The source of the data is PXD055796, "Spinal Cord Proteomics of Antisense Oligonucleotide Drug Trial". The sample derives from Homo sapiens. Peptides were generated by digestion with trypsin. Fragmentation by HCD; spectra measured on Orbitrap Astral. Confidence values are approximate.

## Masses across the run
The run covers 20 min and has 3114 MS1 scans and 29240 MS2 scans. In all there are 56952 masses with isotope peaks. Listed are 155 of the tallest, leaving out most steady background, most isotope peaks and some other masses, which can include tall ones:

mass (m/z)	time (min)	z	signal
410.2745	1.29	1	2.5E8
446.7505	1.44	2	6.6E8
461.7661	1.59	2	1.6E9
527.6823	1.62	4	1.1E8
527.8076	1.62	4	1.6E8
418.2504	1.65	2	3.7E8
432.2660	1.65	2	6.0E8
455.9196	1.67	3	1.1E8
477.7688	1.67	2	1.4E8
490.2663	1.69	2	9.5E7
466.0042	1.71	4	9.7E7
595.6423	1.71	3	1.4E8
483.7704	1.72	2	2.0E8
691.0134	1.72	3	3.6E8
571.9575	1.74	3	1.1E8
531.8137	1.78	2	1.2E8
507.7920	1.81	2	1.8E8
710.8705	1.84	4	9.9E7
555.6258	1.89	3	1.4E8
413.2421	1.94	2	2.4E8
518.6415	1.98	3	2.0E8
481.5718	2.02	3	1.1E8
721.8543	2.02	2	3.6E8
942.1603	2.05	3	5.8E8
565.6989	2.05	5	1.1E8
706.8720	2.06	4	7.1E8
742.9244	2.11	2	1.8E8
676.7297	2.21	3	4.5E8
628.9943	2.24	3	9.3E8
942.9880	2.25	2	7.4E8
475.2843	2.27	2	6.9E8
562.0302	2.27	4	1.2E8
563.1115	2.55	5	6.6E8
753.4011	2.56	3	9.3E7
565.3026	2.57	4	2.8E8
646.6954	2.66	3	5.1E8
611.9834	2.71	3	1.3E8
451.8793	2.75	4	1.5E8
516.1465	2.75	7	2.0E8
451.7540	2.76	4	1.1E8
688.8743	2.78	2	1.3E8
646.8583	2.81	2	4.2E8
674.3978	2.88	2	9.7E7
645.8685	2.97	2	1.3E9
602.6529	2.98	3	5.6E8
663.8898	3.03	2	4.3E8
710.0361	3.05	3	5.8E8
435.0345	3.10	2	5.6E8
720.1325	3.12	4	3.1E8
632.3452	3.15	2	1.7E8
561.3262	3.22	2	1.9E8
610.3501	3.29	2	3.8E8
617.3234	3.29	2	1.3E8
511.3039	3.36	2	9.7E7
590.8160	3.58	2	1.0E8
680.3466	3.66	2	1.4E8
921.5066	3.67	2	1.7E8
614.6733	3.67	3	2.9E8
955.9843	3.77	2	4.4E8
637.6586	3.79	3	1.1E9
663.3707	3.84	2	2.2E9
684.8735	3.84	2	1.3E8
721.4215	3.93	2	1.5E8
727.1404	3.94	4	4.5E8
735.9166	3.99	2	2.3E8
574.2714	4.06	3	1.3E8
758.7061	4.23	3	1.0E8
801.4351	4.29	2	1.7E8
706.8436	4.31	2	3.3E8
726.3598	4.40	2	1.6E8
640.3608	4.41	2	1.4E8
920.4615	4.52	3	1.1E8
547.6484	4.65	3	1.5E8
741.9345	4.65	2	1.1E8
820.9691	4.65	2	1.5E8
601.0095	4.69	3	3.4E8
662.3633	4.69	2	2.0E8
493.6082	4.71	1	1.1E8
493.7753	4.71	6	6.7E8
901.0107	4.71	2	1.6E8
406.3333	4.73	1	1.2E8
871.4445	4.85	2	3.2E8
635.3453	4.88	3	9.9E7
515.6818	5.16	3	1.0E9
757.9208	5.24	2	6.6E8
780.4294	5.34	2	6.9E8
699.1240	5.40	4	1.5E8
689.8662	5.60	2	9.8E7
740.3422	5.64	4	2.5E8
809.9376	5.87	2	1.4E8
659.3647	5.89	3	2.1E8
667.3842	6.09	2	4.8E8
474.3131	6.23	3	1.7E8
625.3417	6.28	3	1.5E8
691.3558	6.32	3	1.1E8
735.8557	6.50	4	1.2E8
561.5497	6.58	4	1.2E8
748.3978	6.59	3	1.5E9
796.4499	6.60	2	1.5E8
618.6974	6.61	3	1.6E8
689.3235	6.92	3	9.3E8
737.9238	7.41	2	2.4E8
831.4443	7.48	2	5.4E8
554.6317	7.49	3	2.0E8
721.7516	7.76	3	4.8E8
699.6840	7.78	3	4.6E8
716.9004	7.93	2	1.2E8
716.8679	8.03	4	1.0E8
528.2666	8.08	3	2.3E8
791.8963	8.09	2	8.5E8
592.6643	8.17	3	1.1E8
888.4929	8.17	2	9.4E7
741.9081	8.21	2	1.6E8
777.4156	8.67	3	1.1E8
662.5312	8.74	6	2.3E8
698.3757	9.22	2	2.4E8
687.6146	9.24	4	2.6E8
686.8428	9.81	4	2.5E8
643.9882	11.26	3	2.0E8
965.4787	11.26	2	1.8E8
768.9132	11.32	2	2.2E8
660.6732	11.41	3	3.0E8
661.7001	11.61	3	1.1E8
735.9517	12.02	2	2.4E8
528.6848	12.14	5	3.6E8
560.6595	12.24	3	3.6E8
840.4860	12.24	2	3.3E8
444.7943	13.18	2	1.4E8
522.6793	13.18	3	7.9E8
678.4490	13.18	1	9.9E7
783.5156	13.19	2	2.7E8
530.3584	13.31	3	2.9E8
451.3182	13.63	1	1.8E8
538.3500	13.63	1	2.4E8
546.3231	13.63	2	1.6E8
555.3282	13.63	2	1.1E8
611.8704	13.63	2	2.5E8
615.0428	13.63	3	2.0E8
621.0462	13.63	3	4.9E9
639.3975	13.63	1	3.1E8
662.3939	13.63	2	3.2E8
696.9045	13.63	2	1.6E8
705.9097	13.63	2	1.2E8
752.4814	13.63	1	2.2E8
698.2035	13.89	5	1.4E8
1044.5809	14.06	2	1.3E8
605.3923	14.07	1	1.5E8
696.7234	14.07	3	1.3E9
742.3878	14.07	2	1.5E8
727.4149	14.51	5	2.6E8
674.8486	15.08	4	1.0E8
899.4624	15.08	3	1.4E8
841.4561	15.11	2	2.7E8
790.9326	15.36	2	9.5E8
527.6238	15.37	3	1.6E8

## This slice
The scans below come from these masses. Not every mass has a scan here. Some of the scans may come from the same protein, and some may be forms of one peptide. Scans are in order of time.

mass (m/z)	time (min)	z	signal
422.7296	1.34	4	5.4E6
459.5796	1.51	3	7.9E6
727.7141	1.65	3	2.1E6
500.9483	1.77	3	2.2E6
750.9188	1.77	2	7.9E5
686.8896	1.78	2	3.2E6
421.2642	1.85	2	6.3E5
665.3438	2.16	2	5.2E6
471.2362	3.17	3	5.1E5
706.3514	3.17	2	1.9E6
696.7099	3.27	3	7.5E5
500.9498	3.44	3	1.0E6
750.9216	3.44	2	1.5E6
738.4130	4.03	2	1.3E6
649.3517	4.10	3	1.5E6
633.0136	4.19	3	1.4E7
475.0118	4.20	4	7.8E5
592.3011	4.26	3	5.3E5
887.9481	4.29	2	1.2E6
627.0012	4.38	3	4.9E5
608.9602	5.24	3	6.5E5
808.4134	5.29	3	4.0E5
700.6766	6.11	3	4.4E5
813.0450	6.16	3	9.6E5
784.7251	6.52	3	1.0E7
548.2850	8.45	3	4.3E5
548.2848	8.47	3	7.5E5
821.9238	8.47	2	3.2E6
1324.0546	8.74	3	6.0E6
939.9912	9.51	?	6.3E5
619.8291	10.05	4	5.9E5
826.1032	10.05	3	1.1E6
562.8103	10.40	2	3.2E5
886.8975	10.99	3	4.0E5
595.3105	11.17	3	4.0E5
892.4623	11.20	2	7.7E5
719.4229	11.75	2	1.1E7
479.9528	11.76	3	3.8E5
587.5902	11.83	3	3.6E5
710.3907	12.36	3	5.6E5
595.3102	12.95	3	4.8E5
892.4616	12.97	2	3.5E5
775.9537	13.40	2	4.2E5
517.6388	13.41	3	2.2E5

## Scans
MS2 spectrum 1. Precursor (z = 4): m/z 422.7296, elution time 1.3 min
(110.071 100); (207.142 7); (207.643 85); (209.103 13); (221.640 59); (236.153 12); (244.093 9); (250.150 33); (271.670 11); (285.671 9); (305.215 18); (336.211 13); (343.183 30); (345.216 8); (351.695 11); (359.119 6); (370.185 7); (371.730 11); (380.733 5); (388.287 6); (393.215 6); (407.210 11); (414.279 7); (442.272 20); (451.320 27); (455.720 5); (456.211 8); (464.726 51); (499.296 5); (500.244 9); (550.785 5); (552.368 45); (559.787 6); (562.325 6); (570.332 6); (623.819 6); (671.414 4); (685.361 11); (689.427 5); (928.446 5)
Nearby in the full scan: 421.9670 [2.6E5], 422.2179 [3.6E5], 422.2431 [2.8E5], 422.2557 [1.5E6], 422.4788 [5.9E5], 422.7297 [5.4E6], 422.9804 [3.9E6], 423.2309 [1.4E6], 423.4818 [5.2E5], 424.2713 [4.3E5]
Fragment ions: 451.320 [y_1 +K[+304.2071]] | 552.368 [y_2 +T] | 689.427 [y_3 +H] | 345.216 [y_3++] | 380.733 [y_4++ +A] | 559.787 [y_7++ +DQD] | 623.819 [y_9++ +GA] | 442.272 [b_1 +[+304.2071]-H] | 221.640 [b_1++] | 499.296 [b_2 +G] | 250.150 [b_2++] | 570.332 [b_3 +A] | 285.671 [b_3++] | 685.361 [b_4 +D] | 343.183 [b_4++] | 407.210 [b_5++ +Q] | 928.446 [b_6 +D] | 464.726 [b_6++] | 500.244 [b_7++ +A] | 671.414 [y_3-H2O] | 336.211 [y_3-H2O++] | 371.730 [y_4-H2O++] | 550.785 [y_7-H2O++] | 455.720 [b_6-H2O++] | 456.211 [b_6-NH3++] | 414.279 [a_1] | 209.103 [int(AH)] | 244.093 [int(DQ)] | 359.119 [int(DQD)] | 110.071 [immonium H] | 305.215 [intact tag]
Putative peptide: [+304.2071]-HGADQDAHTK[+304.2071]
Chance of being right: 99%

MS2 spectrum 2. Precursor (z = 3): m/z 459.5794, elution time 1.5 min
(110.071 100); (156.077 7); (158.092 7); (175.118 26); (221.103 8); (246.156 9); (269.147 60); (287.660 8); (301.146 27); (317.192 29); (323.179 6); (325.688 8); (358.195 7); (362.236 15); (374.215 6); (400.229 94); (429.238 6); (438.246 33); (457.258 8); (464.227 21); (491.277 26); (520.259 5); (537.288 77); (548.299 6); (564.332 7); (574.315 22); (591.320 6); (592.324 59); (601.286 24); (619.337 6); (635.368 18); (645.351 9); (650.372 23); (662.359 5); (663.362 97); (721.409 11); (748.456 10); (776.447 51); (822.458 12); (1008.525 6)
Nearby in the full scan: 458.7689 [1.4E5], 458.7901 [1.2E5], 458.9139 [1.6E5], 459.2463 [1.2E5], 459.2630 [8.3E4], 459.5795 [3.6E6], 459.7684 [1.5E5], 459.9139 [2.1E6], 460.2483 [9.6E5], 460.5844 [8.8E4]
Fragment ions: 175.118 [y_1 +R] | 246.156 [y_2 +A] | 317.192 [y_3 +A] | 464.227 [y_4 +M[+15.9949]] | 601.286 [y_5 +H] | 301.146 [y_5++] | 362.236 [b_1 +[+304.2071]-G] | 491.277 [b_2 +E] | 592.324 [b_3 +T] | 663.362 [b_4 +A] | 776.447 [b_5 +L] | 457.258 [b_6++ +H] | 158.092 [y_1-NH3] | 400.229 [y_4-CH4SO] | 537.288 [y_5-CH4SO] | 269.147 [y_5-CH4SO++] | 650.372 [y_6-CH4SO] | 721.409 [y_7-CH4SO] | 822.458 [y_8-CH4SO] | 574.315 [b_3-H2O] | 645.351 [b_4-H2O] | 564.332 [a_3] | 635.368 [a_4] | 438.246 [precursor-CH4SO+++] | 110.071 [immonium H]
Putative peptide: [+304.2071]-GETALHM[+15.9949]AAR
Chance of being right: 99%

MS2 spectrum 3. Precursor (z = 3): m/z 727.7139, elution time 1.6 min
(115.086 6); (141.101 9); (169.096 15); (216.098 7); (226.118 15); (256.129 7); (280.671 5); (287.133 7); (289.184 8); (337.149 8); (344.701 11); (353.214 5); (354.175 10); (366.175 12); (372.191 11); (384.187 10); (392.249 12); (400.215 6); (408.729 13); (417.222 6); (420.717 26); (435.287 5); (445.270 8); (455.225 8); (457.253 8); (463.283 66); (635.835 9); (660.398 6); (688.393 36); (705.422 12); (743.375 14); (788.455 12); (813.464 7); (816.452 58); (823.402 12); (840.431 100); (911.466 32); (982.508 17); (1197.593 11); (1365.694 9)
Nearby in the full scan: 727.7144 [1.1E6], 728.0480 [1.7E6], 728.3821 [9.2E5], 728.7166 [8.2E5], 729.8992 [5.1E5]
Fragment ions: 417.222 [y_4] | 743.375 [y_7 +PTQ] | 372.191 [y_7++] | 840.431 [y_8 +P] | 420.717 [y_8++] | 911.466 [y_9 +A] | 982.508 [y_10 +A] | 1197.593 [y_12 +SQ] | 1365.694 [y_14 +PA] | 392.249 [b_1 +[+304.2071]-S] | 463.283 [b_2 +A] | 688.393 [b_4 +PQ] | 816.452 [b_5 +Q] | 823.402 [y_8-NH3] | 445.270 [b_2-H2O] | 435.287 [a_2] | 660.398 [a_4] | 788.455 [a_5] | 141.101 [int(AP-CO)] | 169.096 [int(AP)] | 216.098 [int(SQ)] | 226.118 [int(PQ)] | 256.129 [int(PAS)] | 287.133 [int(ASQ)] | 354.175 [int(PQQ)] | 384.187 [int(QPAS)] | 455.225 [int(PASQA)]
Putative peptide: [+304.2071]-SAPQQPASQAAPPTQGQGR
Chance of being right: 99%

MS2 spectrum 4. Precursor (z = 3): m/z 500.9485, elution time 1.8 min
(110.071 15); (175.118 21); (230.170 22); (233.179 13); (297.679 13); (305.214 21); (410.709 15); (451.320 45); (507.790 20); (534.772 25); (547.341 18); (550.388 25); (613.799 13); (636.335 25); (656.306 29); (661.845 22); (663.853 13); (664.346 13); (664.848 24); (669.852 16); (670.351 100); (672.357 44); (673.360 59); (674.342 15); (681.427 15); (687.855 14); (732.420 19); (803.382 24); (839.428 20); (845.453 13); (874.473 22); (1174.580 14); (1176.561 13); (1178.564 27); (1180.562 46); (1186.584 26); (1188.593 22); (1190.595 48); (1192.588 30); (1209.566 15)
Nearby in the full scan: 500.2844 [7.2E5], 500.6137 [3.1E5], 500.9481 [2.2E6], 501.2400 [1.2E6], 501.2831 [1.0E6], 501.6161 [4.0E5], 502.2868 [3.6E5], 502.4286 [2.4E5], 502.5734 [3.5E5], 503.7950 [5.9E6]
Fragment ions: 451.320 [y_1 +K[+304.2071]] | 550.388 [y_2 +V] | 681.427 [y_3 +M] | 410.709 [b_4++] | 673.360 [b_3-H2O] | 674.342 [b_3-NH3] | 803.382 [b_4-NH3] | 305.214 [intact tag]
Putative peptide: [+304.2071]-DRDEMVK[+304.2071]
Chance of being right: 95%

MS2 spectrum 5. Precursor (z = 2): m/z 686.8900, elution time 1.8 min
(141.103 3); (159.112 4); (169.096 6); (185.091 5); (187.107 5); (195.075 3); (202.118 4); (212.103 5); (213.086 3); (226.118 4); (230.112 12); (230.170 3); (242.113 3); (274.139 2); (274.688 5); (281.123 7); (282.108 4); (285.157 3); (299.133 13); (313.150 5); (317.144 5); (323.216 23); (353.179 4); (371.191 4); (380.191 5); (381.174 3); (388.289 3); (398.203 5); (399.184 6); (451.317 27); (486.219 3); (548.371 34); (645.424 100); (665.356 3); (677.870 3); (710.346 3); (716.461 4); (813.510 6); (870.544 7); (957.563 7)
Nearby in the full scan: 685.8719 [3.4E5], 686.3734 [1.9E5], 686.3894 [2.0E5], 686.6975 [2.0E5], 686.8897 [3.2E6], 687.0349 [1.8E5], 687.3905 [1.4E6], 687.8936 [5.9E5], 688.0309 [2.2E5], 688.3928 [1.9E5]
Fragment ions: 451.317 [y_1 +K[+304.2071]] | 548.371 [y_2 +P] | 645.424 [y_3 +P] | 716.461 [y_4 +A] | 813.510 [y_5 +P] | 957.563 [y_7 +SG] | 230.112 [b_2 +QT] | 317.144 [b_3 +S] | 212.103 [b_2-H2O] | 213.086 [b_2-NH3] | 299.133 [b_3-H2O] | 398.203 [b_4-H2O] | 399.184 [b_4-NH3] | 486.219 [b_5-NH3] | 710.346 [b_8-H2O] | 202.118 [a_2] | 141.103 [int(PA-CO)] | 159.112 [int(SV-CO)] | 169.096 [int(PA)] | 187.107 [int(SV)] | 226.118 [int(GPA)] | 242.113 [int(SGP)] | 274.139 [int(SVS)] | 313.150 [int(SGPA)]
Putative peptide: QTSVSGPAPPK[+304.2071]
Chance of being right: 99%

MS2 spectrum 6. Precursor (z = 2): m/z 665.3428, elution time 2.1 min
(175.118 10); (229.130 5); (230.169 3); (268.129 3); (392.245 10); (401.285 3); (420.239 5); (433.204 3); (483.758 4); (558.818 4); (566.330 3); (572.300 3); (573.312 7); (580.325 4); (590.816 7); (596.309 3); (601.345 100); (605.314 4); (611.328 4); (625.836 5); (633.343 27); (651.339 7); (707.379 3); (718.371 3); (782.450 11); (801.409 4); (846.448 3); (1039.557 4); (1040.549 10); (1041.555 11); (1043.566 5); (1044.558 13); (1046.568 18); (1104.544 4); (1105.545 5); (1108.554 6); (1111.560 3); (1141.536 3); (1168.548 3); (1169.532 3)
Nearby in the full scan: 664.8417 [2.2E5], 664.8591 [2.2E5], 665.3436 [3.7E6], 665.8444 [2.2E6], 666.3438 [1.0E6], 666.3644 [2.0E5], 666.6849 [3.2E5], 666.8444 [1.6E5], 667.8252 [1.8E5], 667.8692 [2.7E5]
Fragment ions: 175.118 [y_1 +R] | 401.285 [y_3 +IL] | 420.239 [b_1 +[+304.2071]-D] | 846.448 [y_7-CH4SO] | 718.371 [b_4-CH4SO] | 392.245 [a_1] | 633.343 [precursor-CH4SO++]
Putative peptide: [+304.2071]-DM[+15.9949]SQM[+15.9949]ILR
Chance of being right: 90%

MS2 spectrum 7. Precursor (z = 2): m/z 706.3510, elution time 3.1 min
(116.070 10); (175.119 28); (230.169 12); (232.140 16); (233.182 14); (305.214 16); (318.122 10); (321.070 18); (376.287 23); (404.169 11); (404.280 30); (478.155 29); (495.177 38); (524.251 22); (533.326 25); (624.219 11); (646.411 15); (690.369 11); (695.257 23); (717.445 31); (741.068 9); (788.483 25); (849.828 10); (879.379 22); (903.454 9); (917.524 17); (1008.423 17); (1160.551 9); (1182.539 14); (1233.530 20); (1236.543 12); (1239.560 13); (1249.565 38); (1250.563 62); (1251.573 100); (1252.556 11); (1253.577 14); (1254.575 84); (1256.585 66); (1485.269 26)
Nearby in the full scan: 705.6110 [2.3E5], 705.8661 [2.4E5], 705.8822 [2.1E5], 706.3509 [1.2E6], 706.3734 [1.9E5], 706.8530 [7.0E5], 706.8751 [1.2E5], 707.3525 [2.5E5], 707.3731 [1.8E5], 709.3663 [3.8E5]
Fragment ions: 175.119 [y_1 +R] | 495.177 [y_3 +C[+57.0215]C[+57.0215]] | 624.219 [y_4 +E] | 695.257 [y_5 +A] | 879.379 [y_7 +LA] | 1008.423 [y_8 +E] | 404.280 [b_1 +[+304.2071]-V] | 533.326 [b_2 +E] | 646.411 [b_3 +L] | 717.445 [b_4 +A] | 788.483 [b_5 +A] | 917.524 [b_6 +E] | 318.122 [y_2-NH3] | 478.155 [y_3-NH3] | 376.287 [a_1] | 305.214 [intact tag]
Putative peptide: [+304.2071]-VELAAEC[+57.0215]C[+57.0215]R
Chance of being right: 99%

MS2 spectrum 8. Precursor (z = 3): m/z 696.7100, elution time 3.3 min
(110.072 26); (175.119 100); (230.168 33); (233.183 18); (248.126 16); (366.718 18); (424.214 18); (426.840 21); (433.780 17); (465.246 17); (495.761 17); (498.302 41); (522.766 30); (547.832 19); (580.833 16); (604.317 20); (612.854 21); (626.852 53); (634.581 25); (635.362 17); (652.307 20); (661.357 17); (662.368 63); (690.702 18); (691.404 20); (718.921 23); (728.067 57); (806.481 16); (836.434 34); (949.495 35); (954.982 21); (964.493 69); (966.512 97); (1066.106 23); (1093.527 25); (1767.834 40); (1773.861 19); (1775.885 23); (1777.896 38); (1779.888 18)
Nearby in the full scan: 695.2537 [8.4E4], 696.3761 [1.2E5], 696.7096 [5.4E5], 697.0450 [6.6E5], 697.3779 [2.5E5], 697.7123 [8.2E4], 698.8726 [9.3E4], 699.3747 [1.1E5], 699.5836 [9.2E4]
Fragment ions: 175.119 [y_1 +R] | 652.307 [y_5] | 836.434 [y_7 +AI] | 1093.527 [y_9 +QE] | 433.780 [b_2++ +[+304.2071]-EK[+304.2071]] | 498.302 [b_3++ +E] | 626.852 [b_5++ +QE] | 662.368 [b_6++ +A] | 718.921 [b_7++ +I] | 690.702 [precursor-H2O+++]
Putative peptide: [+304.2071]-EK[+304.2071]EQEAISFQDR
Chance of being right: 99%

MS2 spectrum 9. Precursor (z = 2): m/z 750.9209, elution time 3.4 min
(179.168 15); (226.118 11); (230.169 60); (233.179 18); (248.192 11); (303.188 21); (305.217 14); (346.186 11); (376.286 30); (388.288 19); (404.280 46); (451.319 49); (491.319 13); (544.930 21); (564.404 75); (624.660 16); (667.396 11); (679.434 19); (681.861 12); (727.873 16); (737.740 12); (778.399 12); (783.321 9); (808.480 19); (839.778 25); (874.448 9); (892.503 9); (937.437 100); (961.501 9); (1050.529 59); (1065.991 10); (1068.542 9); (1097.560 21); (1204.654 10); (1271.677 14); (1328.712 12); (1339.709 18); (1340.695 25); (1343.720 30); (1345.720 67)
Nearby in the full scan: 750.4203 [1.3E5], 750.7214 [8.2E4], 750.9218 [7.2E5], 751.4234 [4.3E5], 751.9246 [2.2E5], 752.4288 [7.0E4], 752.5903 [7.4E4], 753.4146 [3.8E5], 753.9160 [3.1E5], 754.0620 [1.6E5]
Fragment ions: 451.319 [y_1 +K[+304.2071]] | 564.404 [y_2 +L] | 679.434 [y_3 +D] | 808.480 [y_4 +E] | 1097.560 [y_7 +SSD] | 404.280 [b_1 +[+304.2071]-V] | 491.319 [b_2 +S] | 937.437 [b_6] | 1050.529 [b_7 +L] | 376.286 [a_1]
Putative peptide: [+304.2071]-VSSDEDLK[+304.2071]
Chance of being right: 99%

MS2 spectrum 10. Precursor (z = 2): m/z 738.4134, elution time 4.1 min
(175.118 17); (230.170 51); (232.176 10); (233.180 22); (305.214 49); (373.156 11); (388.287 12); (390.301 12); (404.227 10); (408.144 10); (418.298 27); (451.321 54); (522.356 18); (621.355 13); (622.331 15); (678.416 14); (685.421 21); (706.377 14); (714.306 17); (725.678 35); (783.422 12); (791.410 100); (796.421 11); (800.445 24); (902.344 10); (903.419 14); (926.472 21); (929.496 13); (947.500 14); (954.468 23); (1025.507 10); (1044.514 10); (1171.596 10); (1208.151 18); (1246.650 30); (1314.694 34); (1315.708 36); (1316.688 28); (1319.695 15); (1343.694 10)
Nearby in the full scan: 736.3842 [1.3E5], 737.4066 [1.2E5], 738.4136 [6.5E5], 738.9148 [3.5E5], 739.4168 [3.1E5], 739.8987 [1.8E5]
Fragment ions: 451.321 [y_1 +K[+304.2071]] | 522.356 [y_2 +A] | 685.421 [y_3 +Y] | 800.445 [y_4 +D] | 929.496 [y_5 +E] | 418.298 [b_1 +[+304.2071]-I] | 791.410 [b_4 +EED] | 954.468 [b_5 +Y] | 1025.507 [b_6 +A] | 783.422 [y_4-NH3] | 390.301 [a_1] | 926.472 [a_5] | 305.214 [intact tag]
Putative peptide: [+304.2071]-IEEDYAK[+304.2071]
Chance of being right: 99%

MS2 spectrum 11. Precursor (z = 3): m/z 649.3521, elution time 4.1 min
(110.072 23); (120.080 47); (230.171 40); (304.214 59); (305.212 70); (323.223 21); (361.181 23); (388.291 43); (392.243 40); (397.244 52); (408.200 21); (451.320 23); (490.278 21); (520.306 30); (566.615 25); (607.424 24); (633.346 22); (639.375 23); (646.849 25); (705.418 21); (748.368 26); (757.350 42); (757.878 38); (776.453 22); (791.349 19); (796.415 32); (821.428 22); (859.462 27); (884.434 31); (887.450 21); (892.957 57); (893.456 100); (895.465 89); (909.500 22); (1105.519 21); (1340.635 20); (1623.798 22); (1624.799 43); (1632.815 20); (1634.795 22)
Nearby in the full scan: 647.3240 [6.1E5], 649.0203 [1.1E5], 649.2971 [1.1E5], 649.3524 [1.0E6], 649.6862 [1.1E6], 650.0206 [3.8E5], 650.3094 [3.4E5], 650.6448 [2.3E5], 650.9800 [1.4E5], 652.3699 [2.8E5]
Fragment ions: 451.320 [y_1 +K[+304.2071]] | 607.424 [y_2 +R] | 304.214 [y_2++] | 397.244 [y_4++ +AD] | 392.243 [b_1 +[+304.2071]-S] | 520.306 [b_2 +Q] | 796.415 [b_4 +EF] | 909.500 [b_5 +L] | 748.368 [b_10++] | 705.418 [y_3-NH3] | 776.453 [y_4-NH3] | 120.080 [immonium F] | 305.212 [intact tag]
Putative peptide: [+304.2071]-SQEFLEDADRK[+304.2071]
Chance of being right: 99%

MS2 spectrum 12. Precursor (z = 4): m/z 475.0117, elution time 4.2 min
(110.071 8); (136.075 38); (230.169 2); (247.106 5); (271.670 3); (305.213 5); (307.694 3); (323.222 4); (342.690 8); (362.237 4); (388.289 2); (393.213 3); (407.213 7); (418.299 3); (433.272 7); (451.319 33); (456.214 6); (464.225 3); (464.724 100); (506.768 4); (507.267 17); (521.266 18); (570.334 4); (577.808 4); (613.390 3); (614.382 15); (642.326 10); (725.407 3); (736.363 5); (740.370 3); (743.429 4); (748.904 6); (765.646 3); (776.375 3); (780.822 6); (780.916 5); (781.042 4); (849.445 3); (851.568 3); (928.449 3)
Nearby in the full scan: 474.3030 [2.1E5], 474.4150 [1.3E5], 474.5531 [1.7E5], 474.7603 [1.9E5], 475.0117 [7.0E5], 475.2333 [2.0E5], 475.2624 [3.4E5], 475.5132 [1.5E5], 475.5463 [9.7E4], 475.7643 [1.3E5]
Fragment ions: 451.319 [y_1 +K[+304.2071]] | 614.382 [y_2 +Y] | 307.694 [y_2++] | 743.429 [y_3 +E] | 433.272 [b_1 +[+304.2071]-Q] | 570.334 [b_2 +H] | 342.690 [b_3++ +N] | 407.213 [b_4++ +E] | 928.449 [b_5 +D] | 464.724 [b_5++] | 521.266 [b_6++ +I] | 577.808 [b_7++ +L] | 642.326 [b_8++ +E] | 725.407 [y_3-H2O] | 456.214 [b_5-NH3++] | 110.071 [immonium H] | 136.075 [immonium Y] | 305.213 [intact tag]
Putative peptide: [+304.2071]-QHNEDILEYK[+304.2071]
Chance of being right: 99%

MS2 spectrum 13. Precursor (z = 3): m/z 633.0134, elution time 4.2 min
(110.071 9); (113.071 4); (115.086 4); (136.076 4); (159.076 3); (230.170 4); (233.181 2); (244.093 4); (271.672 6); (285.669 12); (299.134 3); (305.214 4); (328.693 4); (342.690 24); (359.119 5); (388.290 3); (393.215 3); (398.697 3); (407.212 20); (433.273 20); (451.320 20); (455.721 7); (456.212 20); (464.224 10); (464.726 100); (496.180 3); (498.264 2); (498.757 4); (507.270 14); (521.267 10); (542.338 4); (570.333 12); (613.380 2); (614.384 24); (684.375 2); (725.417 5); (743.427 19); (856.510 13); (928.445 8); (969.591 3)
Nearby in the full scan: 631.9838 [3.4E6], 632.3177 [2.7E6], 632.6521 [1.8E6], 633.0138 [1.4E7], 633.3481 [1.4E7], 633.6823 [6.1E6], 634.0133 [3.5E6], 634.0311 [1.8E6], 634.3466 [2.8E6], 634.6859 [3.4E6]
The same neutral mass as scan 12, in a different charge state and at about the same time. Recurring here: that scan's b_3++, b_4++, b_5, b_5++, b_6++, y_1, y_2 and y_3.
Fragment ions: 451.320 [y_1 +K[+304.2071]] | 614.384 [y_2 +Y] | 743.427 [y_3 +E] | 856.510 [y_4 +L] | 969.591 [y_5 +I] | 433.273 [b_1 +[+304.2071]-Q] | 570.333 [b_2 +H] | 285.669 [b_2++] | 684.375 [b_3 +N] | 342.690 [b_3++] | 407.212 [b_4++ +E] | 928.445 [b_5 +D] | 464.726 [b_5++] | 521.267 [b_6++ +I] | 725.417 [y_3-H2O] | 398.697 [b_4-NH3++] | 455.721 [b_5-H2O++] | 456.212 [b_5-NH3++] | 542.338 [a_2] | 244.093 [int(NE)] | 359.119 [int(NED)] | 496.180 [int(HNED)] | 110.071 [immonium H] | 136.076 [immonium Y] | 305.214 [intact tag]
Putative peptide: [+304.2071]-QHNEDILEYK[+304.2071]
Chance of being right: 99%

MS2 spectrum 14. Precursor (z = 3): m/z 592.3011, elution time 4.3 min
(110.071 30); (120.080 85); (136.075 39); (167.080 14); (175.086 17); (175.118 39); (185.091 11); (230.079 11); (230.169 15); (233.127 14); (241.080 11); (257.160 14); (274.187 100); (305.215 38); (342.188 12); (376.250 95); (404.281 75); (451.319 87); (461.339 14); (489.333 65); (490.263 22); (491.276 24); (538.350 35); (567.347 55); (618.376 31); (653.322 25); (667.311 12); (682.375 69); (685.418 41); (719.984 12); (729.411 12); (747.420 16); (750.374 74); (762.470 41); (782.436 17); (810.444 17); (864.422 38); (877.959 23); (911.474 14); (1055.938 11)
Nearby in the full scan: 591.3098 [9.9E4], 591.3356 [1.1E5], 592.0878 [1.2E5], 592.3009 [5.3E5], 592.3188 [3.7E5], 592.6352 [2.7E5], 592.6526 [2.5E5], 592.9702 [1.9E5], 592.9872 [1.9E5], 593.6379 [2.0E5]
Fragment ions: 175.118 [y_1 +R] | 274.187 [y_2 +V] | 490.263 [y_4 +TD] | 653.322 [y_5 +Y] | 750.374 [y_6 +P] | 864.422 [y_7 +N] | 404.281 [b_1 +[+304.2071]-V] | 567.347 [b_2 +Y] | 682.375 [b_3 +D] | 810.444 [b_4 +Q] | 911.474 [b_5 +T] | 257.160 [y_2-NH3] | 782.436 [a_4] | 136.075 [immonium Y] | 305.215 [intact tag]
Putative peptide: [+304.2071]-VYDQTNPYTDVR
Chance of being right: 99%

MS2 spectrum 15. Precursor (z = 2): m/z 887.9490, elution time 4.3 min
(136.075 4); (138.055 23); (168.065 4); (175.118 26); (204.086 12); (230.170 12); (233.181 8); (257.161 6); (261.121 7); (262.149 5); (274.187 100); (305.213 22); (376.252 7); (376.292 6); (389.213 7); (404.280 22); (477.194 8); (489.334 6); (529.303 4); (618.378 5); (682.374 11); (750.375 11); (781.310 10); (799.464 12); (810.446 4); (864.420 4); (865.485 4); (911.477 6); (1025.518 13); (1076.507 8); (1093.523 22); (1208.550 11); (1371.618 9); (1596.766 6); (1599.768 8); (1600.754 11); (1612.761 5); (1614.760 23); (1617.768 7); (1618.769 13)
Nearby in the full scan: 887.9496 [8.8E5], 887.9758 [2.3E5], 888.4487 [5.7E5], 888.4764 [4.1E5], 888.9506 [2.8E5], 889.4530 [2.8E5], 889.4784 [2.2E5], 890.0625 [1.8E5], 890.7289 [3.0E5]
The same neutral mass as scan 14, in a different charge state and at about the same time. Shared peaks include that scan's b_1, b_3, b_5, y_1, y_2, y_6 and y_7.
Fragment ions: 175.118 [y_1 +R] | 274.187 [y_2 +V] | 389.213 [y_3 +D] | 750.375 [y_6 +PYT] | 864.420 [y_7 +N] | 1093.523 [y_9 +QT] | 1208.550 [y_10 +D] | 1371.618 [y_11 +Y] | 404.280 [b_1 +[+304.2071]-V] | 682.374 [b_3 +YD] | 911.477 [b_5 +QT] | 1025.518 [b_6 +N] | 257.161 [y_2-NH3] | 1076.507 [y_9-NH3] | 261.121 [int(PY)] | 477.194 [int(PYTD)] | 136.075 [immonium Y] | 305.213 [intact tag]
Putative peptide: [+304.2071]-VYDQTNPYTDVR
Chance of being right: 99%

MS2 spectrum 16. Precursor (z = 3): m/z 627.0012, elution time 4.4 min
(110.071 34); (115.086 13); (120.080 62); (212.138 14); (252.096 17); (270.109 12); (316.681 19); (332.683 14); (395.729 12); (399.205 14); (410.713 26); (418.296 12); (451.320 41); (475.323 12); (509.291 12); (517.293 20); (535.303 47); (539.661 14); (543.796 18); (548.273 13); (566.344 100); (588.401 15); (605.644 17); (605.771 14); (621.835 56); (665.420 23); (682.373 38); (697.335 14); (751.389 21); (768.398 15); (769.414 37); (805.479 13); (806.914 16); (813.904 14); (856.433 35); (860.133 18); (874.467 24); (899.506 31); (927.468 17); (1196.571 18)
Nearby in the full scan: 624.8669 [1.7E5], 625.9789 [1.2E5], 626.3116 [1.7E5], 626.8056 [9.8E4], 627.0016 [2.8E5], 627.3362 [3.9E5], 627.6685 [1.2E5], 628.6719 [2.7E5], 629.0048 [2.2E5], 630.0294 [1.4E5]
Fragment ions: 451.320 [y_1 +K[+304.2071]] | 566.344 [y_2 +D] | 665.420 [y_3 +V] | 535.303 [b_2 +[+304.2071]-ET] | 682.373 [b_3 +F] | 769.414 [b_4 +S] | 856.433 [b_5 +S] | 927.468 [b_6 +A] | 805.479 [y_5-H2O] | 517.293 [b_2-H2O] | 751.389 [b_4-H2O] | 1196.571 [b_9-H2O] | 120.080 [immonium F]
Putative peptide: [+304.2071]-ETFSSAEGTVDK[+304.2071]
Chance of being right: 99%

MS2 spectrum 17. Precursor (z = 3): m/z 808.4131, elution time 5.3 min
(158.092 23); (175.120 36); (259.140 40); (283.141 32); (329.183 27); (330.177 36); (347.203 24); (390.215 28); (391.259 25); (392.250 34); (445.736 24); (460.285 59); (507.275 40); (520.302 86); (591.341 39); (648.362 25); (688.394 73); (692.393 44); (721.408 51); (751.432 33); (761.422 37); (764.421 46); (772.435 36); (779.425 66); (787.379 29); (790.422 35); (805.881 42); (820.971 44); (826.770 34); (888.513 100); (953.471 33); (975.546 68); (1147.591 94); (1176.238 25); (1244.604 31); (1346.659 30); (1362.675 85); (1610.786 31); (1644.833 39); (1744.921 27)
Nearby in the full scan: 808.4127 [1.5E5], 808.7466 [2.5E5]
Fragment ions: 175.120 [y_1 +R] | 347.203 [y_3 +AT] | 460.285 [y_4 +L] | 688.394 [y_6 +EV] | 888.513 [y_8 +SL] | 975.546 [y_9 +S] | 1147.591 [y_11 +GD] | 1362.675 [y_13 +TN] | 1644.833 [y_16 +PGQ] | 392.250 [b_1 +[+304.2071]-S] | 520.302 [b_2 +Q] | 591.341 [b_3 +A] | 692.393 [b_4 +T] | 779.425 [b_5 +S] | 158.092 [y_1-NH3] | 259.140 [y_2-NH3] | 330.177 [y_3-NH3] | 1244.604 [y_12-NH3] | 761.422 [b_5-H2O] | 283.141 [int(PGQ)]
Putative peptide: [+304.2071]-SQATSPGQTNGDSSLEVLATR
Chance of being right: 99%

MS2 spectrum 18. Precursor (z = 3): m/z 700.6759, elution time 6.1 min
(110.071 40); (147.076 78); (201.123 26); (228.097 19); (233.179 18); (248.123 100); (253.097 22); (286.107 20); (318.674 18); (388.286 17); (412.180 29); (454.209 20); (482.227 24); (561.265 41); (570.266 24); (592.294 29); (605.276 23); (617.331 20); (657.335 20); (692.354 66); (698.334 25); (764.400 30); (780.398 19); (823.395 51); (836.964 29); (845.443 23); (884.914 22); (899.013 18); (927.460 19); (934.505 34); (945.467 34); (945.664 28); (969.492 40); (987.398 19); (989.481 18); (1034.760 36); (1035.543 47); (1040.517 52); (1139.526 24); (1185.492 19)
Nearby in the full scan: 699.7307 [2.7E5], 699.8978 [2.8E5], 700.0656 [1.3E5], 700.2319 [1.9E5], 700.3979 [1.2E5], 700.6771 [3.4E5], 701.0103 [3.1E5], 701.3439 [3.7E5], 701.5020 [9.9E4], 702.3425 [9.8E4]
Fragment ions: 147.076 [y_1 +Q] | 248.123 [y_2 +T] | 570.266 [y_17+++] | 692.354 [b_4] | 823.395 [b_5 +M] | 1139.526 [b_9]
Putative peptide: [+304.2071]-SENGMTGSASSLNNVVTQ
Chance of being right: 90%

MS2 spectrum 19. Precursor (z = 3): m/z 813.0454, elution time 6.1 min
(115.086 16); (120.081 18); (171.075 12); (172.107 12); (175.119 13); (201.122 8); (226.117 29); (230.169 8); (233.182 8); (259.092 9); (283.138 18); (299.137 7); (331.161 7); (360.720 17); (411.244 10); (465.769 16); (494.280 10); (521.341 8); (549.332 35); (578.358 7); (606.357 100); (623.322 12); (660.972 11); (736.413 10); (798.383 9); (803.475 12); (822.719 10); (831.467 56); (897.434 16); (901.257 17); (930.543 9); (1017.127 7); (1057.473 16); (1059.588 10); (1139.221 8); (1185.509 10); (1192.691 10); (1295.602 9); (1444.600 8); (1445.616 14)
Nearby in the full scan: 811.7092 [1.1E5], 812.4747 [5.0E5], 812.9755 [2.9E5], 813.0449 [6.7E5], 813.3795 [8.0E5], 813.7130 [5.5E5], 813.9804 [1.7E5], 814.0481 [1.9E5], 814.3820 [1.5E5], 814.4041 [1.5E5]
Fragment ions: 175.119 [y_1 +R] | 411.244 [y_3 +HV] | 549.332 [b_2 +[+304.2071]-PF] | 606.357 [b_3 +G] | 831.467 [b_5 +PQ] | 930.543 [b_6 +V] | 1059.588 [b_7 +E] | 494.280 [y_4-CH4SO] | 623.322 [y_5-CH4SO] | 736.413 [y_6-CH4SO] | 1185.509 [y_9-CH4SO] | 521.341 [a_2] | 578.358 [a_3] | 803.475 [a_5] | 226.117 [int(PQ)] | 259.092 [int(EE)] | 283.138 [int(GPQ)] | 120.081 [immonium F]
Putative peptide: [+304.2071]-PFGPQVEEEC[+57.0215]C[+57.0215]LEM[+15.9949]HVR
Chance of being right: 90%

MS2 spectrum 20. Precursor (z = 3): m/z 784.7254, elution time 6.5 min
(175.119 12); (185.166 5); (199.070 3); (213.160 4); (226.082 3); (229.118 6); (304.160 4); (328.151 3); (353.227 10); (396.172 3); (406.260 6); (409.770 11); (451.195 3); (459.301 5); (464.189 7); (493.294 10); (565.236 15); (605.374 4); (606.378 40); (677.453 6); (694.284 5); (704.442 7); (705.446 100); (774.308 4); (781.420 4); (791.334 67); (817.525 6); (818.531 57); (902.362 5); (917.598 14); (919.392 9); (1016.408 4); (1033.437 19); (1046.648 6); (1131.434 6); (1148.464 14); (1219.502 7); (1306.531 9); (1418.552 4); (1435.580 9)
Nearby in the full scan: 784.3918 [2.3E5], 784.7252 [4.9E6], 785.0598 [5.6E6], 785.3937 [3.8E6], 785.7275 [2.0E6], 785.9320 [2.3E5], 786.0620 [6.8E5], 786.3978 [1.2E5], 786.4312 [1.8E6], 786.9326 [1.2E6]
Fragment ions: 175.119 [y_1 +R] | 304.160 [y_2 +E] | 464.189 [y_3 +C[+57.0215]] | 565.236 [y_4 +T] | 694.284 [y_5 +E] | 791.334 [y_6 +P] | 396.172 [y_6++] | 919.392 [y_7 +Q] | 1033.437 [y_8 +N] | 1148.464 [y_9 +D] | 1219.502 [y_10 +A] | 1306.531 [y_11 +S] | 1435.580 [y_12 +E] | 406.260 [b_1 +[+304.2071]-T] | 493.294 [b_2 +S] | 606.378 [b_3 +L] | 705.446 [b_4 +V] | 818.531 [b_5 +I] | 917.598 [b_6 +V] | 1046.648 [b_7 +E] | 774.308 [y_6-NH3] | 902.362 [y_7-NH3] | 451.195 [y_7-H2O++] | 1016.408 [y_8-NH3] | 1131.434 [y_9-NH3] | 1418.552 [y_12-NH3] | 677.453 [a_4] | 185.166 [int(LV-CO)] | 213.160 [int(LV)] | 229.118 [int(VE)] | 328.151 [int(PET)]
Putative peptide: [+304.2071]-TSLVIVESADNQPETC[+57.0215]ER
Chance of being right: 99%

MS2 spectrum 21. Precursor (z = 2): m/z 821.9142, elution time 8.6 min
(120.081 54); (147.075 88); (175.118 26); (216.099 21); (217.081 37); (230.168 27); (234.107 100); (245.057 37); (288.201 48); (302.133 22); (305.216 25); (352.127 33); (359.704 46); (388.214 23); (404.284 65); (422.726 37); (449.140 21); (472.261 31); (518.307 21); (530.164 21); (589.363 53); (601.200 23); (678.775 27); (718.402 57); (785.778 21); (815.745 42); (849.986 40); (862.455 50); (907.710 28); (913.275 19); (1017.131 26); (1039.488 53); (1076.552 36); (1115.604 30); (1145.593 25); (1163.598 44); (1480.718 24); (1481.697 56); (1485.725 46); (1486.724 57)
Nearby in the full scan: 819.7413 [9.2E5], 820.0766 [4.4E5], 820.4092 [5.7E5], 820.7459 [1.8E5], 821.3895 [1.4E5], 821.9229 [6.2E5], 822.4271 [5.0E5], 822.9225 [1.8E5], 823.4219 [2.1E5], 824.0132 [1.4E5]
Fragment ions: 147.075 [y_1 +Q] | 234.107 [y_2 +S] | 404.284 [b_1 +[+304.2071]-V] | 589.363 [b_3 +NA] | 718.402 [b_4 +E] | 862.455 [b_6 +GS] | 1076.552 [b_8 +VD] | 1163.598 [b_9 +S] | 216.099 [y_2-H2O] | 217.081 [y_2-NH3] | 1145.593 [b_9-H2O] | 302.133 [int(SVD)] | 120.081 [immonium F] | 305.216 [intact tag]
Putative peptide: [+304.2071]-VNAEGSVDSVFSQ
Chance of being right: 99%

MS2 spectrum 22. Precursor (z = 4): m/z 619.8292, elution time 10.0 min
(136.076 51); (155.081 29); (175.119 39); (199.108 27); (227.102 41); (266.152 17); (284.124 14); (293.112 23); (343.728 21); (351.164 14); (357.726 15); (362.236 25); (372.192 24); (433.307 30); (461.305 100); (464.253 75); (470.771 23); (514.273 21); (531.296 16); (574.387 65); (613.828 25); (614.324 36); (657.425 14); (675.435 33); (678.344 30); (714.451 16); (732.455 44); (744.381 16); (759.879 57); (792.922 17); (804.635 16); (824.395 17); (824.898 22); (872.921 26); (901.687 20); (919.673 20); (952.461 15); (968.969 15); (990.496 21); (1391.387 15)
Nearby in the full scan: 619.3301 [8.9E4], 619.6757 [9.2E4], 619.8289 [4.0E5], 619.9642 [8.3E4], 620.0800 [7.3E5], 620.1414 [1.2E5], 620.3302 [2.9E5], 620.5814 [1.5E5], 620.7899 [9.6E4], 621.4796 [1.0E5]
Fragment ions: 175.119 [y_1 +R] | 531.296 [y_4 +AER] | 266.152 [y_4++] | 372.192 [y_6++ +PD] | 464.253 [y_8++ +AL] | 613.828 [y_11++ +ALD] | 678.344 [y_12++ +E] | 759.879 [y_13++ +Y] | 824.395 [y_14++ +E] | 872.921 [y_15++ +P] | 362.236 [b_1 +[+304.2071]-G] | 461.305 [b_2 +V] | 574.387 [b_3 +L] | 675.435 [b_4 +T] | 732.455 [b_5 +G] | 514.273 [y_4-NH3] | 657.425 [b_4-H2O] | 714.451 [b_5-H2O] | 433.307 [a_2] | 155.081 [int(GP)] | 199.108 [int(PE-CO)] | 227.102 [int(PE)] | 284.124 [int(GPE)] | 293.112 [int(EY)] | 136.076 [immonium Y] | 614.324 [y_11++ 13C] | 824.898 [y_14++ 13C]
Putative peptide: [+304.2071]-GVLTGPEYEALDALPDAERR
Chance of being right: 99%

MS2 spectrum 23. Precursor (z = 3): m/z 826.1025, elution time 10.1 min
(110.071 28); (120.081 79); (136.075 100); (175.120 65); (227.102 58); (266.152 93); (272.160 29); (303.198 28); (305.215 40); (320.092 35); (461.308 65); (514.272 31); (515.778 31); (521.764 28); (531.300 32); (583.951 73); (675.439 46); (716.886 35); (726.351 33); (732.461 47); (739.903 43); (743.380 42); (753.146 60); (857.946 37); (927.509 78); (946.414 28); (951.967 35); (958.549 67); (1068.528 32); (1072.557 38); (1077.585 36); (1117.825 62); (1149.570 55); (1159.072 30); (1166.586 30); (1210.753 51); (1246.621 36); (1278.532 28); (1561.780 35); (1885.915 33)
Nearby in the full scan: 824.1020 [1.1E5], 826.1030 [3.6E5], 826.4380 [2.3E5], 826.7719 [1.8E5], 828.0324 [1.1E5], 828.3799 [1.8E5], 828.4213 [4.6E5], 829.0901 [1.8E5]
The same neutral mass as scan 22, at another charge and at about the same time. Shared peaks include scan 22's b_2, b_4, b_5, y_1, y_4 and y_4++.
Fragment ions: 175.120 [y_1 +R] | 531.300 [y_4 +AER] | 266.152 [y_4++] | 743.380 [y_6 +PD] | 927.509 [y_8 +AL] | 521.764 [y_9++ +D] | 951.967 [y_17++] | 461.308 [b_2 +[+304.2071]-GV] | 675.439 [b_4 +LT] | 732.461 [b_5 +G] | 958.549 [b_7 +PE] | 514.272 [y_4-NH3] | 726.351 [y_6-NH3] | 1885.915 [y_17-NH3] | 227.102 [int(PE)] | 272.160 [int(LTG)] | 136.075 [immonium Y] | 305.215 [intact tag]
Putative peptide: [+304.2071]-GVLTGPEYEALDALPDAERR
Chance of being right: 99%

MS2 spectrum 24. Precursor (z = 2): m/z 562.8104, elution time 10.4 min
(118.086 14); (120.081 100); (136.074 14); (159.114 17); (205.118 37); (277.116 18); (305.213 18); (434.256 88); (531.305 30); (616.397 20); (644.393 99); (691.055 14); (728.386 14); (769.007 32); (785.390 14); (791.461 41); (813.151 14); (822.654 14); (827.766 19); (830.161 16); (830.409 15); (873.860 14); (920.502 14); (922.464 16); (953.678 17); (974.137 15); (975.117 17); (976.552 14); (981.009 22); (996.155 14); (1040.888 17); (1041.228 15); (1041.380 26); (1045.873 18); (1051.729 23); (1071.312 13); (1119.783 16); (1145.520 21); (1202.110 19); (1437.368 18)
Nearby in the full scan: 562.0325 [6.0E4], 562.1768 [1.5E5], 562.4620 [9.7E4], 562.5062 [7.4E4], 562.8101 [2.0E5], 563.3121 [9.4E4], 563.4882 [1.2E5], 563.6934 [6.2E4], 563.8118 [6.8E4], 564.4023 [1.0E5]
Fragment ions: 118.086 [y_1 +V] | 205.118 [y_2 +S] | 434.256 [b_1 +[+304.2071]-E] | 531.305 [b_2 +P] | 644.393 [b_3 +L] | 791.461 [b_4 +F] | 920.502 [b_5 +E] | 616.397 [a_3] | 277.116 [int(FE)] | 120.081 [immonium F] | 305.213 [intact tag]
Putative peptide: [+304.2071]-EPLFESV
Chance of being right: 99%

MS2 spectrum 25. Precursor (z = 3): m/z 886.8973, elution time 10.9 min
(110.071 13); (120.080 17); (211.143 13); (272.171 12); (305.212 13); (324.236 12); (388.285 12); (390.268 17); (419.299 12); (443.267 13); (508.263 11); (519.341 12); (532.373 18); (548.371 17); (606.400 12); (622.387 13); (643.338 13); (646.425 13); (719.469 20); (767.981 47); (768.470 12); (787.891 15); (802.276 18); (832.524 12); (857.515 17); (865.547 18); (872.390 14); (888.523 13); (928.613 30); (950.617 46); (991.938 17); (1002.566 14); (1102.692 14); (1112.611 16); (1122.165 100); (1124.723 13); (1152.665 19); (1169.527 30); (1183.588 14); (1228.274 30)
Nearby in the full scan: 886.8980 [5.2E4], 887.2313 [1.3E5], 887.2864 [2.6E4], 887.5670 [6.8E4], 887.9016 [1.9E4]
Fragment ions: 548.371 [y_2 +PK[+304.2071]] | 928.613 [y_6] | 1124.723 [y_8 +PV] | 767.981 [b_8++] | 857.515 [b_5-H2O] | 305.212 [intact tag]
Putative peptide: [+304.2071]-LRN[+0.9840]VSNLK[+304.2071]PVPLIGPK[+304.2071]
Chance of being right: 25%
Lower-ranked matches: [+304.2071]-LRNVSN[+0.9840]LK[+304.2071]PVPLIGPK[+304.2071] (confidence 5%); anything else (confidence 70%)

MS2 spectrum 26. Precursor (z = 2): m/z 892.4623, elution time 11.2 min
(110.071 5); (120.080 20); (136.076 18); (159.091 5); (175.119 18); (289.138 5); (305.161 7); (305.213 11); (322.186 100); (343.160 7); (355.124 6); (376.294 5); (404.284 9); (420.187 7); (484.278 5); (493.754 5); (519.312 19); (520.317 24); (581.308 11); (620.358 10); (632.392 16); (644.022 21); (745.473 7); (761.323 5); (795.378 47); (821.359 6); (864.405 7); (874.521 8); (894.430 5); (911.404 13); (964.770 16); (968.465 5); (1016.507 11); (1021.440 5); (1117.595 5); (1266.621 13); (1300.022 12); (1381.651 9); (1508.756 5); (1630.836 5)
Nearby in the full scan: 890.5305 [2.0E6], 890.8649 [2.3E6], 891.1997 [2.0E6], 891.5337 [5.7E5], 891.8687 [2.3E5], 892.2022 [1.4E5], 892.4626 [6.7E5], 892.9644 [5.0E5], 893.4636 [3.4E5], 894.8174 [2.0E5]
Fragment ions: 175.119 [y_1 +R] | 322.186 [y_2 +F] | 795.378 [y_6] | 404.284 [b_1 +[+304.2071]-V] | 519.312 [b_2 +D] | 632.392 [b_3 +I] | 745.473 [b_4 +I] | 874.521 [b_5 +E] | 1117.595 [b_7 +N[+0.9840]Q] | 305.161 [y_2-NH3] | 420.187 [y_3-NH3] | 1021.440 [y_8-H2O] | 376.294 [a_1] | 343.160 [int(N[+0.9840]QV)] | 120.080 [immonium F] | 305.213 [intact tag]
Putative peptide: [+304.2071]-VDIIEN[+0.9840]QVMDFR
Chance of being right: 95%

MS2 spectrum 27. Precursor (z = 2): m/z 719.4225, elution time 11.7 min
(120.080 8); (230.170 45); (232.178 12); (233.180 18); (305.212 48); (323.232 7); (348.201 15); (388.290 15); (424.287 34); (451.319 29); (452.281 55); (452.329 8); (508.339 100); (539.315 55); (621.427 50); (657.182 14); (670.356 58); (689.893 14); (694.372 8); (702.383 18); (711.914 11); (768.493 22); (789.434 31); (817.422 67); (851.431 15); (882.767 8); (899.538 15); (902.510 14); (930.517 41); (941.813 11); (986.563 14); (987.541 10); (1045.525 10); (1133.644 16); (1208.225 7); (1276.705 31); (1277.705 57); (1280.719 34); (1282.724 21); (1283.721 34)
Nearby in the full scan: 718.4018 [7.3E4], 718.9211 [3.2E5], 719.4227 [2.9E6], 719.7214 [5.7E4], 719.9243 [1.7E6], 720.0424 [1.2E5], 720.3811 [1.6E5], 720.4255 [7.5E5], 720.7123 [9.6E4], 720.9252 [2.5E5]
Fragment ions: 451.319 [y_1 +K[+304.2071]] | 508.339 [y_2 +G] | 621.427 [y_3 +L] | 768.493 [y_4 +F] | 899.538 [y_5 +M] | 986.563 [y_6 +S] | 452.281 [b_1 +[+304.2071]-F] | 539.315 [b_2 +S] | 670.356 [b_3 +M] | 817.422 [b_4 +F] | 930.517 [b_5 +L] | 987.541 [b_6 +G] | 424.287 [a_1] | 902.510 [a_5] | 120.080 [immonium F] | 305.212 [intact tag]
Putative peptide: [+304.2071]-FSMFLGK[+304.2071]
Chance of being right: 99%

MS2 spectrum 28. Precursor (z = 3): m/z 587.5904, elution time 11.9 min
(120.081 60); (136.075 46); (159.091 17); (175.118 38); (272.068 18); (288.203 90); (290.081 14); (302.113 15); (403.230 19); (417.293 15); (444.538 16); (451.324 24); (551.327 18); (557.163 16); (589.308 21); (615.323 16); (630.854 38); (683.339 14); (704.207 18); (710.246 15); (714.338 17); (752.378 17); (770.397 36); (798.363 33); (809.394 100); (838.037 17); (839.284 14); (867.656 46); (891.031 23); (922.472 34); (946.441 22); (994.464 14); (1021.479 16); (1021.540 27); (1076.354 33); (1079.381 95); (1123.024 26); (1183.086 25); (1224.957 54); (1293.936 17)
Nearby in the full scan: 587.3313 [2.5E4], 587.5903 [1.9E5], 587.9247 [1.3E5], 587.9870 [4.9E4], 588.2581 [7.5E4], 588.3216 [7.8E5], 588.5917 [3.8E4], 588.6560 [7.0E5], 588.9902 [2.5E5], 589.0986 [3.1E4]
Fragment ions: 175.118 [y_1 +R] | 288.203 [y_2 +I] | 403.230 [y_3 +D] | 589.308 [y_4 +W] | 752.378 [y_5 +Y] | 809.394 [y_6 +G] | 922.472 [y_7 +L] | 1021.540 [y_8 +V] | 290.081 [b_2 +[+42.0106]-SC[+57.0215]] | 839.284 [b_7] | 272.068 [b_2-H2O] | 136.075 [immonium Y] | 159.091 [immonium W]
Putative peptide: [+42.0106]-SC[+57.0215]ESSM[+15.9949]VLGYWDIR
Chance of being right: 99%

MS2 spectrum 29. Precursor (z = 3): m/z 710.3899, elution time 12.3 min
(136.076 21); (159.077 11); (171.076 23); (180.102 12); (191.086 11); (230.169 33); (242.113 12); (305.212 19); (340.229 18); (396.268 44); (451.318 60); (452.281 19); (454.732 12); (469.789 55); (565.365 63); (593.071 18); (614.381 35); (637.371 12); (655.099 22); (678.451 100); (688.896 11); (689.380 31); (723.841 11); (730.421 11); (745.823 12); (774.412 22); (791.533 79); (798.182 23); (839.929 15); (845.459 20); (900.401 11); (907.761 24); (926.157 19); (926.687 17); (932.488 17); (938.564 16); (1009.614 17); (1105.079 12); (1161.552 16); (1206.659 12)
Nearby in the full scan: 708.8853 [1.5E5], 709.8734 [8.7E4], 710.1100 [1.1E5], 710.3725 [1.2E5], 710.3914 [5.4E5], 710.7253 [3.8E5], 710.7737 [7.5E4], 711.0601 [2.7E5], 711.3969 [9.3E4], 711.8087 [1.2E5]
Fragment ions: 451.318 [y_1 +K[+304.2071]] | 614.381 [y_2 +Y] | 774.412 [y_3 +C[+57.0215]] | 932.488 [y_5 +SA] | 452.281 [b_1 +[+304.2071]-F] | 565.365 [b_2 +L] | 678.451 [b_3 +L] | 791.533 [b_4 +L] | 938.564 [b_5 +M[+15.9949]] | 1009.614 [b_6 +A] | 159.077 [int(AS)] | 136.076 [immonium Y] | 305.212 [intact tag]
Putative peptide: [+304.2071]-FLLLM[+15.9949]ASTSAC[+57.0215]YK[+304.2071]
Chance of being right: 99%

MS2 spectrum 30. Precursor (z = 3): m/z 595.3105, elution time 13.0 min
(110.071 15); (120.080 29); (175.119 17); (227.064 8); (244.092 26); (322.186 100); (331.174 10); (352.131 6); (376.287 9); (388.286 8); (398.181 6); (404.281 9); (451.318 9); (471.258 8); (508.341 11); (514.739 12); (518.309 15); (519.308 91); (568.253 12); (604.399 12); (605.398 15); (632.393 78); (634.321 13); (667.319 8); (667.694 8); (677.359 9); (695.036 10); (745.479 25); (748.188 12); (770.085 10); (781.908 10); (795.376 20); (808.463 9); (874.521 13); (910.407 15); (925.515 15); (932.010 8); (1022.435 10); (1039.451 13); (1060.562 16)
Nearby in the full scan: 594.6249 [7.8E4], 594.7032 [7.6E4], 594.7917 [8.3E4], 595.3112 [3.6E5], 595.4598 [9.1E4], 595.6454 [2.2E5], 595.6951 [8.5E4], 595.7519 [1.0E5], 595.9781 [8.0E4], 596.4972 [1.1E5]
The same neutral mass as scan 26, in a different charge state, but 2 min later. The peaks in common include that scan's b_1, b_2, b_3, b_4, b_5, y_1, y_2 and y_6.
Fragment ions: 175.119 [y_1 +R] | 322.186 [y_2 +F] | 568.253 [y_4 +MD] | 667.319 [y_5 +V] | 795.376 [y_6 +Q] | 910.407 [y_7 +N[+0.9840]] | 1039.451 [y_8 +E] | 404.281 [b_1 +[+304.2071]-V] | 519.308 [b_2 +D] | 632.393 [b_3 +I] | 745.479 [b_4 +I] | 874.521 [b_5 +E] | 1022.435 [y_8-NH3] | 376.287 [a_1] | 604.399 [a_3] | 244.092 [int(N[+0.9840]Q)] | 120.080 [immonium F]
Putative peptide: [+304.2071]-VDIIEN[+0.9840]QVMDFR
Chance of being right: 95%

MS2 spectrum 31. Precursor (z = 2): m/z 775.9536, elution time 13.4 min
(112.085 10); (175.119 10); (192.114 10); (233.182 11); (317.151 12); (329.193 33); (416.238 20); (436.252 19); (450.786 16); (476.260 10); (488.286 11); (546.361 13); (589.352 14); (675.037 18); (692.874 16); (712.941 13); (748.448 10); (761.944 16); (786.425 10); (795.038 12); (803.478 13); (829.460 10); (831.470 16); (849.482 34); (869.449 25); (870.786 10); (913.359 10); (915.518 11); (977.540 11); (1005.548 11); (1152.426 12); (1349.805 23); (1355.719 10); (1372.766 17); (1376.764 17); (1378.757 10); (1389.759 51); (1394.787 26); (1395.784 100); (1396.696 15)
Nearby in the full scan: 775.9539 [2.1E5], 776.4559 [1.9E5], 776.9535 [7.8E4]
Fragment ions: 175.119 [y_1 +R] | 329.193 [y_3 +PG] | 476.260 [y_4 +F] | 589.352 [y_5 +L] | 803.478 [y_7 +TL] | 1005.548 [y_9 +MA] | 546.361 [b_3 +[+304.2071]-AAV] | 748.448 [b_5 +MA] | 849.482 [b_6 +T] | 831.470 [b_6-H2O]
Putative peptide: [+304.2071]-AAVMATLLFPGR
Chance of being right: 99%

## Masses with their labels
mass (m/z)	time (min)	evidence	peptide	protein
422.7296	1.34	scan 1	[+304.2071]-HGADQDAHTK[+304.2071]	ANK2
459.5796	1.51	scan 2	[+304.2071]-GETALHM[+15.9949]AAR	ANK2 (or a close relative)
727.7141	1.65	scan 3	[+304.2071]-SAPQQPASQAAPPTQGQGR	SYN1
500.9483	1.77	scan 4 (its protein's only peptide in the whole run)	[+304.2071]-DRDEMVK[+304.2071]	ATP2B2 (rests on one peptide)
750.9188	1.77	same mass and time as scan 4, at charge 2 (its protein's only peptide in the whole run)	[+304.2071]-DRDEMVK[+304.2071]	ATP2B2 (rests on one peptide)
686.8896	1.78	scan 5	QTSVSGPAPPK[+304.2071]	SYN1
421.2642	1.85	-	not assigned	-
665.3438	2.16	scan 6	[+304.2071]-DM[+15.9949]SQM[+15.9949]ILR	PADI2
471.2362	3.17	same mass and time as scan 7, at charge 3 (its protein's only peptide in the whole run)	[+304.2071]-VELAAEC[+57.0215]C[+57.0215]R	ARHGEF1 (rests on one peptide)
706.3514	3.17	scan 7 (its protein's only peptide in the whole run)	[+304.2071]-VELAAEC[+57.0215]C[+57.0215]R	ARHGEF1 (rests on one peptide)
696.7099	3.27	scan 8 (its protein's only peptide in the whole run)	[+304.2071]-EK[+304.2071]EQEAISFQDR	CCDC91 (rests on one peptide)
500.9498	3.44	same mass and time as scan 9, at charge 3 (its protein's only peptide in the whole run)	[+304.2071]-VSSDEDLK[+304.2071]	SNX5 (rests on one peptide)
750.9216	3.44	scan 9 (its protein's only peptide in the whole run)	[+304.2071]-VSSDEDLK[+304.2071]	SNX5 (rests on one peptide)
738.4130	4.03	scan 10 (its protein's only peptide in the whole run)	[+304.2071]-IEEDYAK[+304.2071]	GAS7 (rests on one peptide)
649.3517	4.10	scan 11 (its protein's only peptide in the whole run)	[+304.2071]-SQEFLEDADRK[+304.2071]	VCAM1 (rests on one peptide)
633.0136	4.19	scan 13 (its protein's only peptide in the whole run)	[+304.2071]-QHNEDILEYK[+304.2071]	NDUFC1 (rests on one peptide)
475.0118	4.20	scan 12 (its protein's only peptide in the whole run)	[+304.2071]-QHNEDILEYK[+304.2071]	NDUFC1 (rests on one peptide)
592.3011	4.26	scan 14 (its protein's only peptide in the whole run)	[+304.2071]-VYDQTNPYTDVR	USP24 (rests on one peptide)
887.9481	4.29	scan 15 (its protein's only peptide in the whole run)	[+304.2071]-VYDQTNPYTDVR	USP24 (rests on one peptide)
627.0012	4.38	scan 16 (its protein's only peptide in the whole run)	[+304.2071]-ETFSSAEGTVDK[+304.2071]	ATRX (rests on one peptide)
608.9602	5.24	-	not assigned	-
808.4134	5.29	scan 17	[+304.2071]-SQATSPGQTNGDSSLEVLATR	PDLIM2
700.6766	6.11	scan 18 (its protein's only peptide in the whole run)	[+304.2071]-SENGMTGSASSLNNVVTQ	FSD1L (rests on one peptide)
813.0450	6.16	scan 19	[+304.2071]-PFGPQVEEEC[+57.0215]C[+57.0215]LEM[+15.9949]HVR	PADI2
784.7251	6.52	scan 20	[+304.2071]-TSLVIVESADNQPETC[+57.0215]ER	ANK2
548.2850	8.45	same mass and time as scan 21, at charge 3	[+304.2071]-VNAEGSVDSVFSQ	AK1
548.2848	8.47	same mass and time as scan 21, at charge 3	[+304.2071]-VNAEGSVDSVFSQ	AK1
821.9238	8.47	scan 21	[+304.2071]-VNAEGSVDSVFSQ	AK1
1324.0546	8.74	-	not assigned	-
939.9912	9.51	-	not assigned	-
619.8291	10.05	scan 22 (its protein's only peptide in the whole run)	[+304.2071]-GVLTGPEYEALDALPDAERR	NOL3 (rests on one peptide)
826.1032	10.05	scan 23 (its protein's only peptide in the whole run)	[+304.2071]-GVLTGPEYEALDALPDAERR	NOL3 (rests on one peptide)
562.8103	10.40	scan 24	[+304.2071]-EPLFESV	PADI2
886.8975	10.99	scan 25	[+304.2071]-LRN[+0.9840]VSNLK[+304.2071]PVPLIGPK[+304.2071] (only a guess)	SCCPDH, if the peptide is right
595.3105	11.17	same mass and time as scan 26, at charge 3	[+304.2071]-VDIIEN[+0.9840]QVMDFR	GSTM3
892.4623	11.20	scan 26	[+304.2071]-VDIIEN[+0.9840]QVMDFR	GSTM3
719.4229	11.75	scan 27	[+304.2071]-FSMFLGK[+304.2071]	GSTM3
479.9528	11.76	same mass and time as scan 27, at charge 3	[+304.2071]-FSMFLGK[+304.2071]	GSTM3
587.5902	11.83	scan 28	[+42.0106]-SC[+57.0215]ESSM[+15.9949]VLGYWDIR	GSTM3
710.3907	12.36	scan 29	[+304.2071]-FLLLM[+15.9949]ASTSAC[+57.0215]YK[+304.2071]	PADI2
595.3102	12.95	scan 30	[+304.2071]-VDIIEN[+0.9840]QVMDFR	GSTM3
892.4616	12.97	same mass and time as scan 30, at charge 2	[+304.2071]-VDIIEN[+0.9840]QVMDFR	GSTM3
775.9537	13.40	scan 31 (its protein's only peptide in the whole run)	[+304.2071]-AAVMATLLFPGR	APIP (rests on one peptide)
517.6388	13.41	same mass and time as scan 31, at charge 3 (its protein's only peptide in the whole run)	[+304.2071]-AAVMATLLFPGR	APIP (rests on one peptide)

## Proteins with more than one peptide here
- Scans 1, 2 and 20: 3 peptides of Ankyrin-2 (ANK2, Q01484). These scans cover residues 464-473, 717-726 and 3844-3861 of its 3957 residues. 1 of the peptides could also come from a close relative.
- Scans 3 and 5: 2 peptides of Synapsin-1 (SYN1, P17600). These scans cover residues 513-531 and 566-576 of its 705 residues.
- Scans 6, 19, 24 and 29: 4 peptides of Protein-arginine deiminase type-2 (PADI2, Q9Y2J8). These scans cover residues 180-187, 396-402, 487-499 and 603-619 of its 665 residues.
- Scans 26, 27, 28 and 30: 3 peptides of Glutathione S-transferase Mu 3 (GSTM3, P21266). These scans cover residues 2-15, 101-112 and 142-148 of its 225 residues.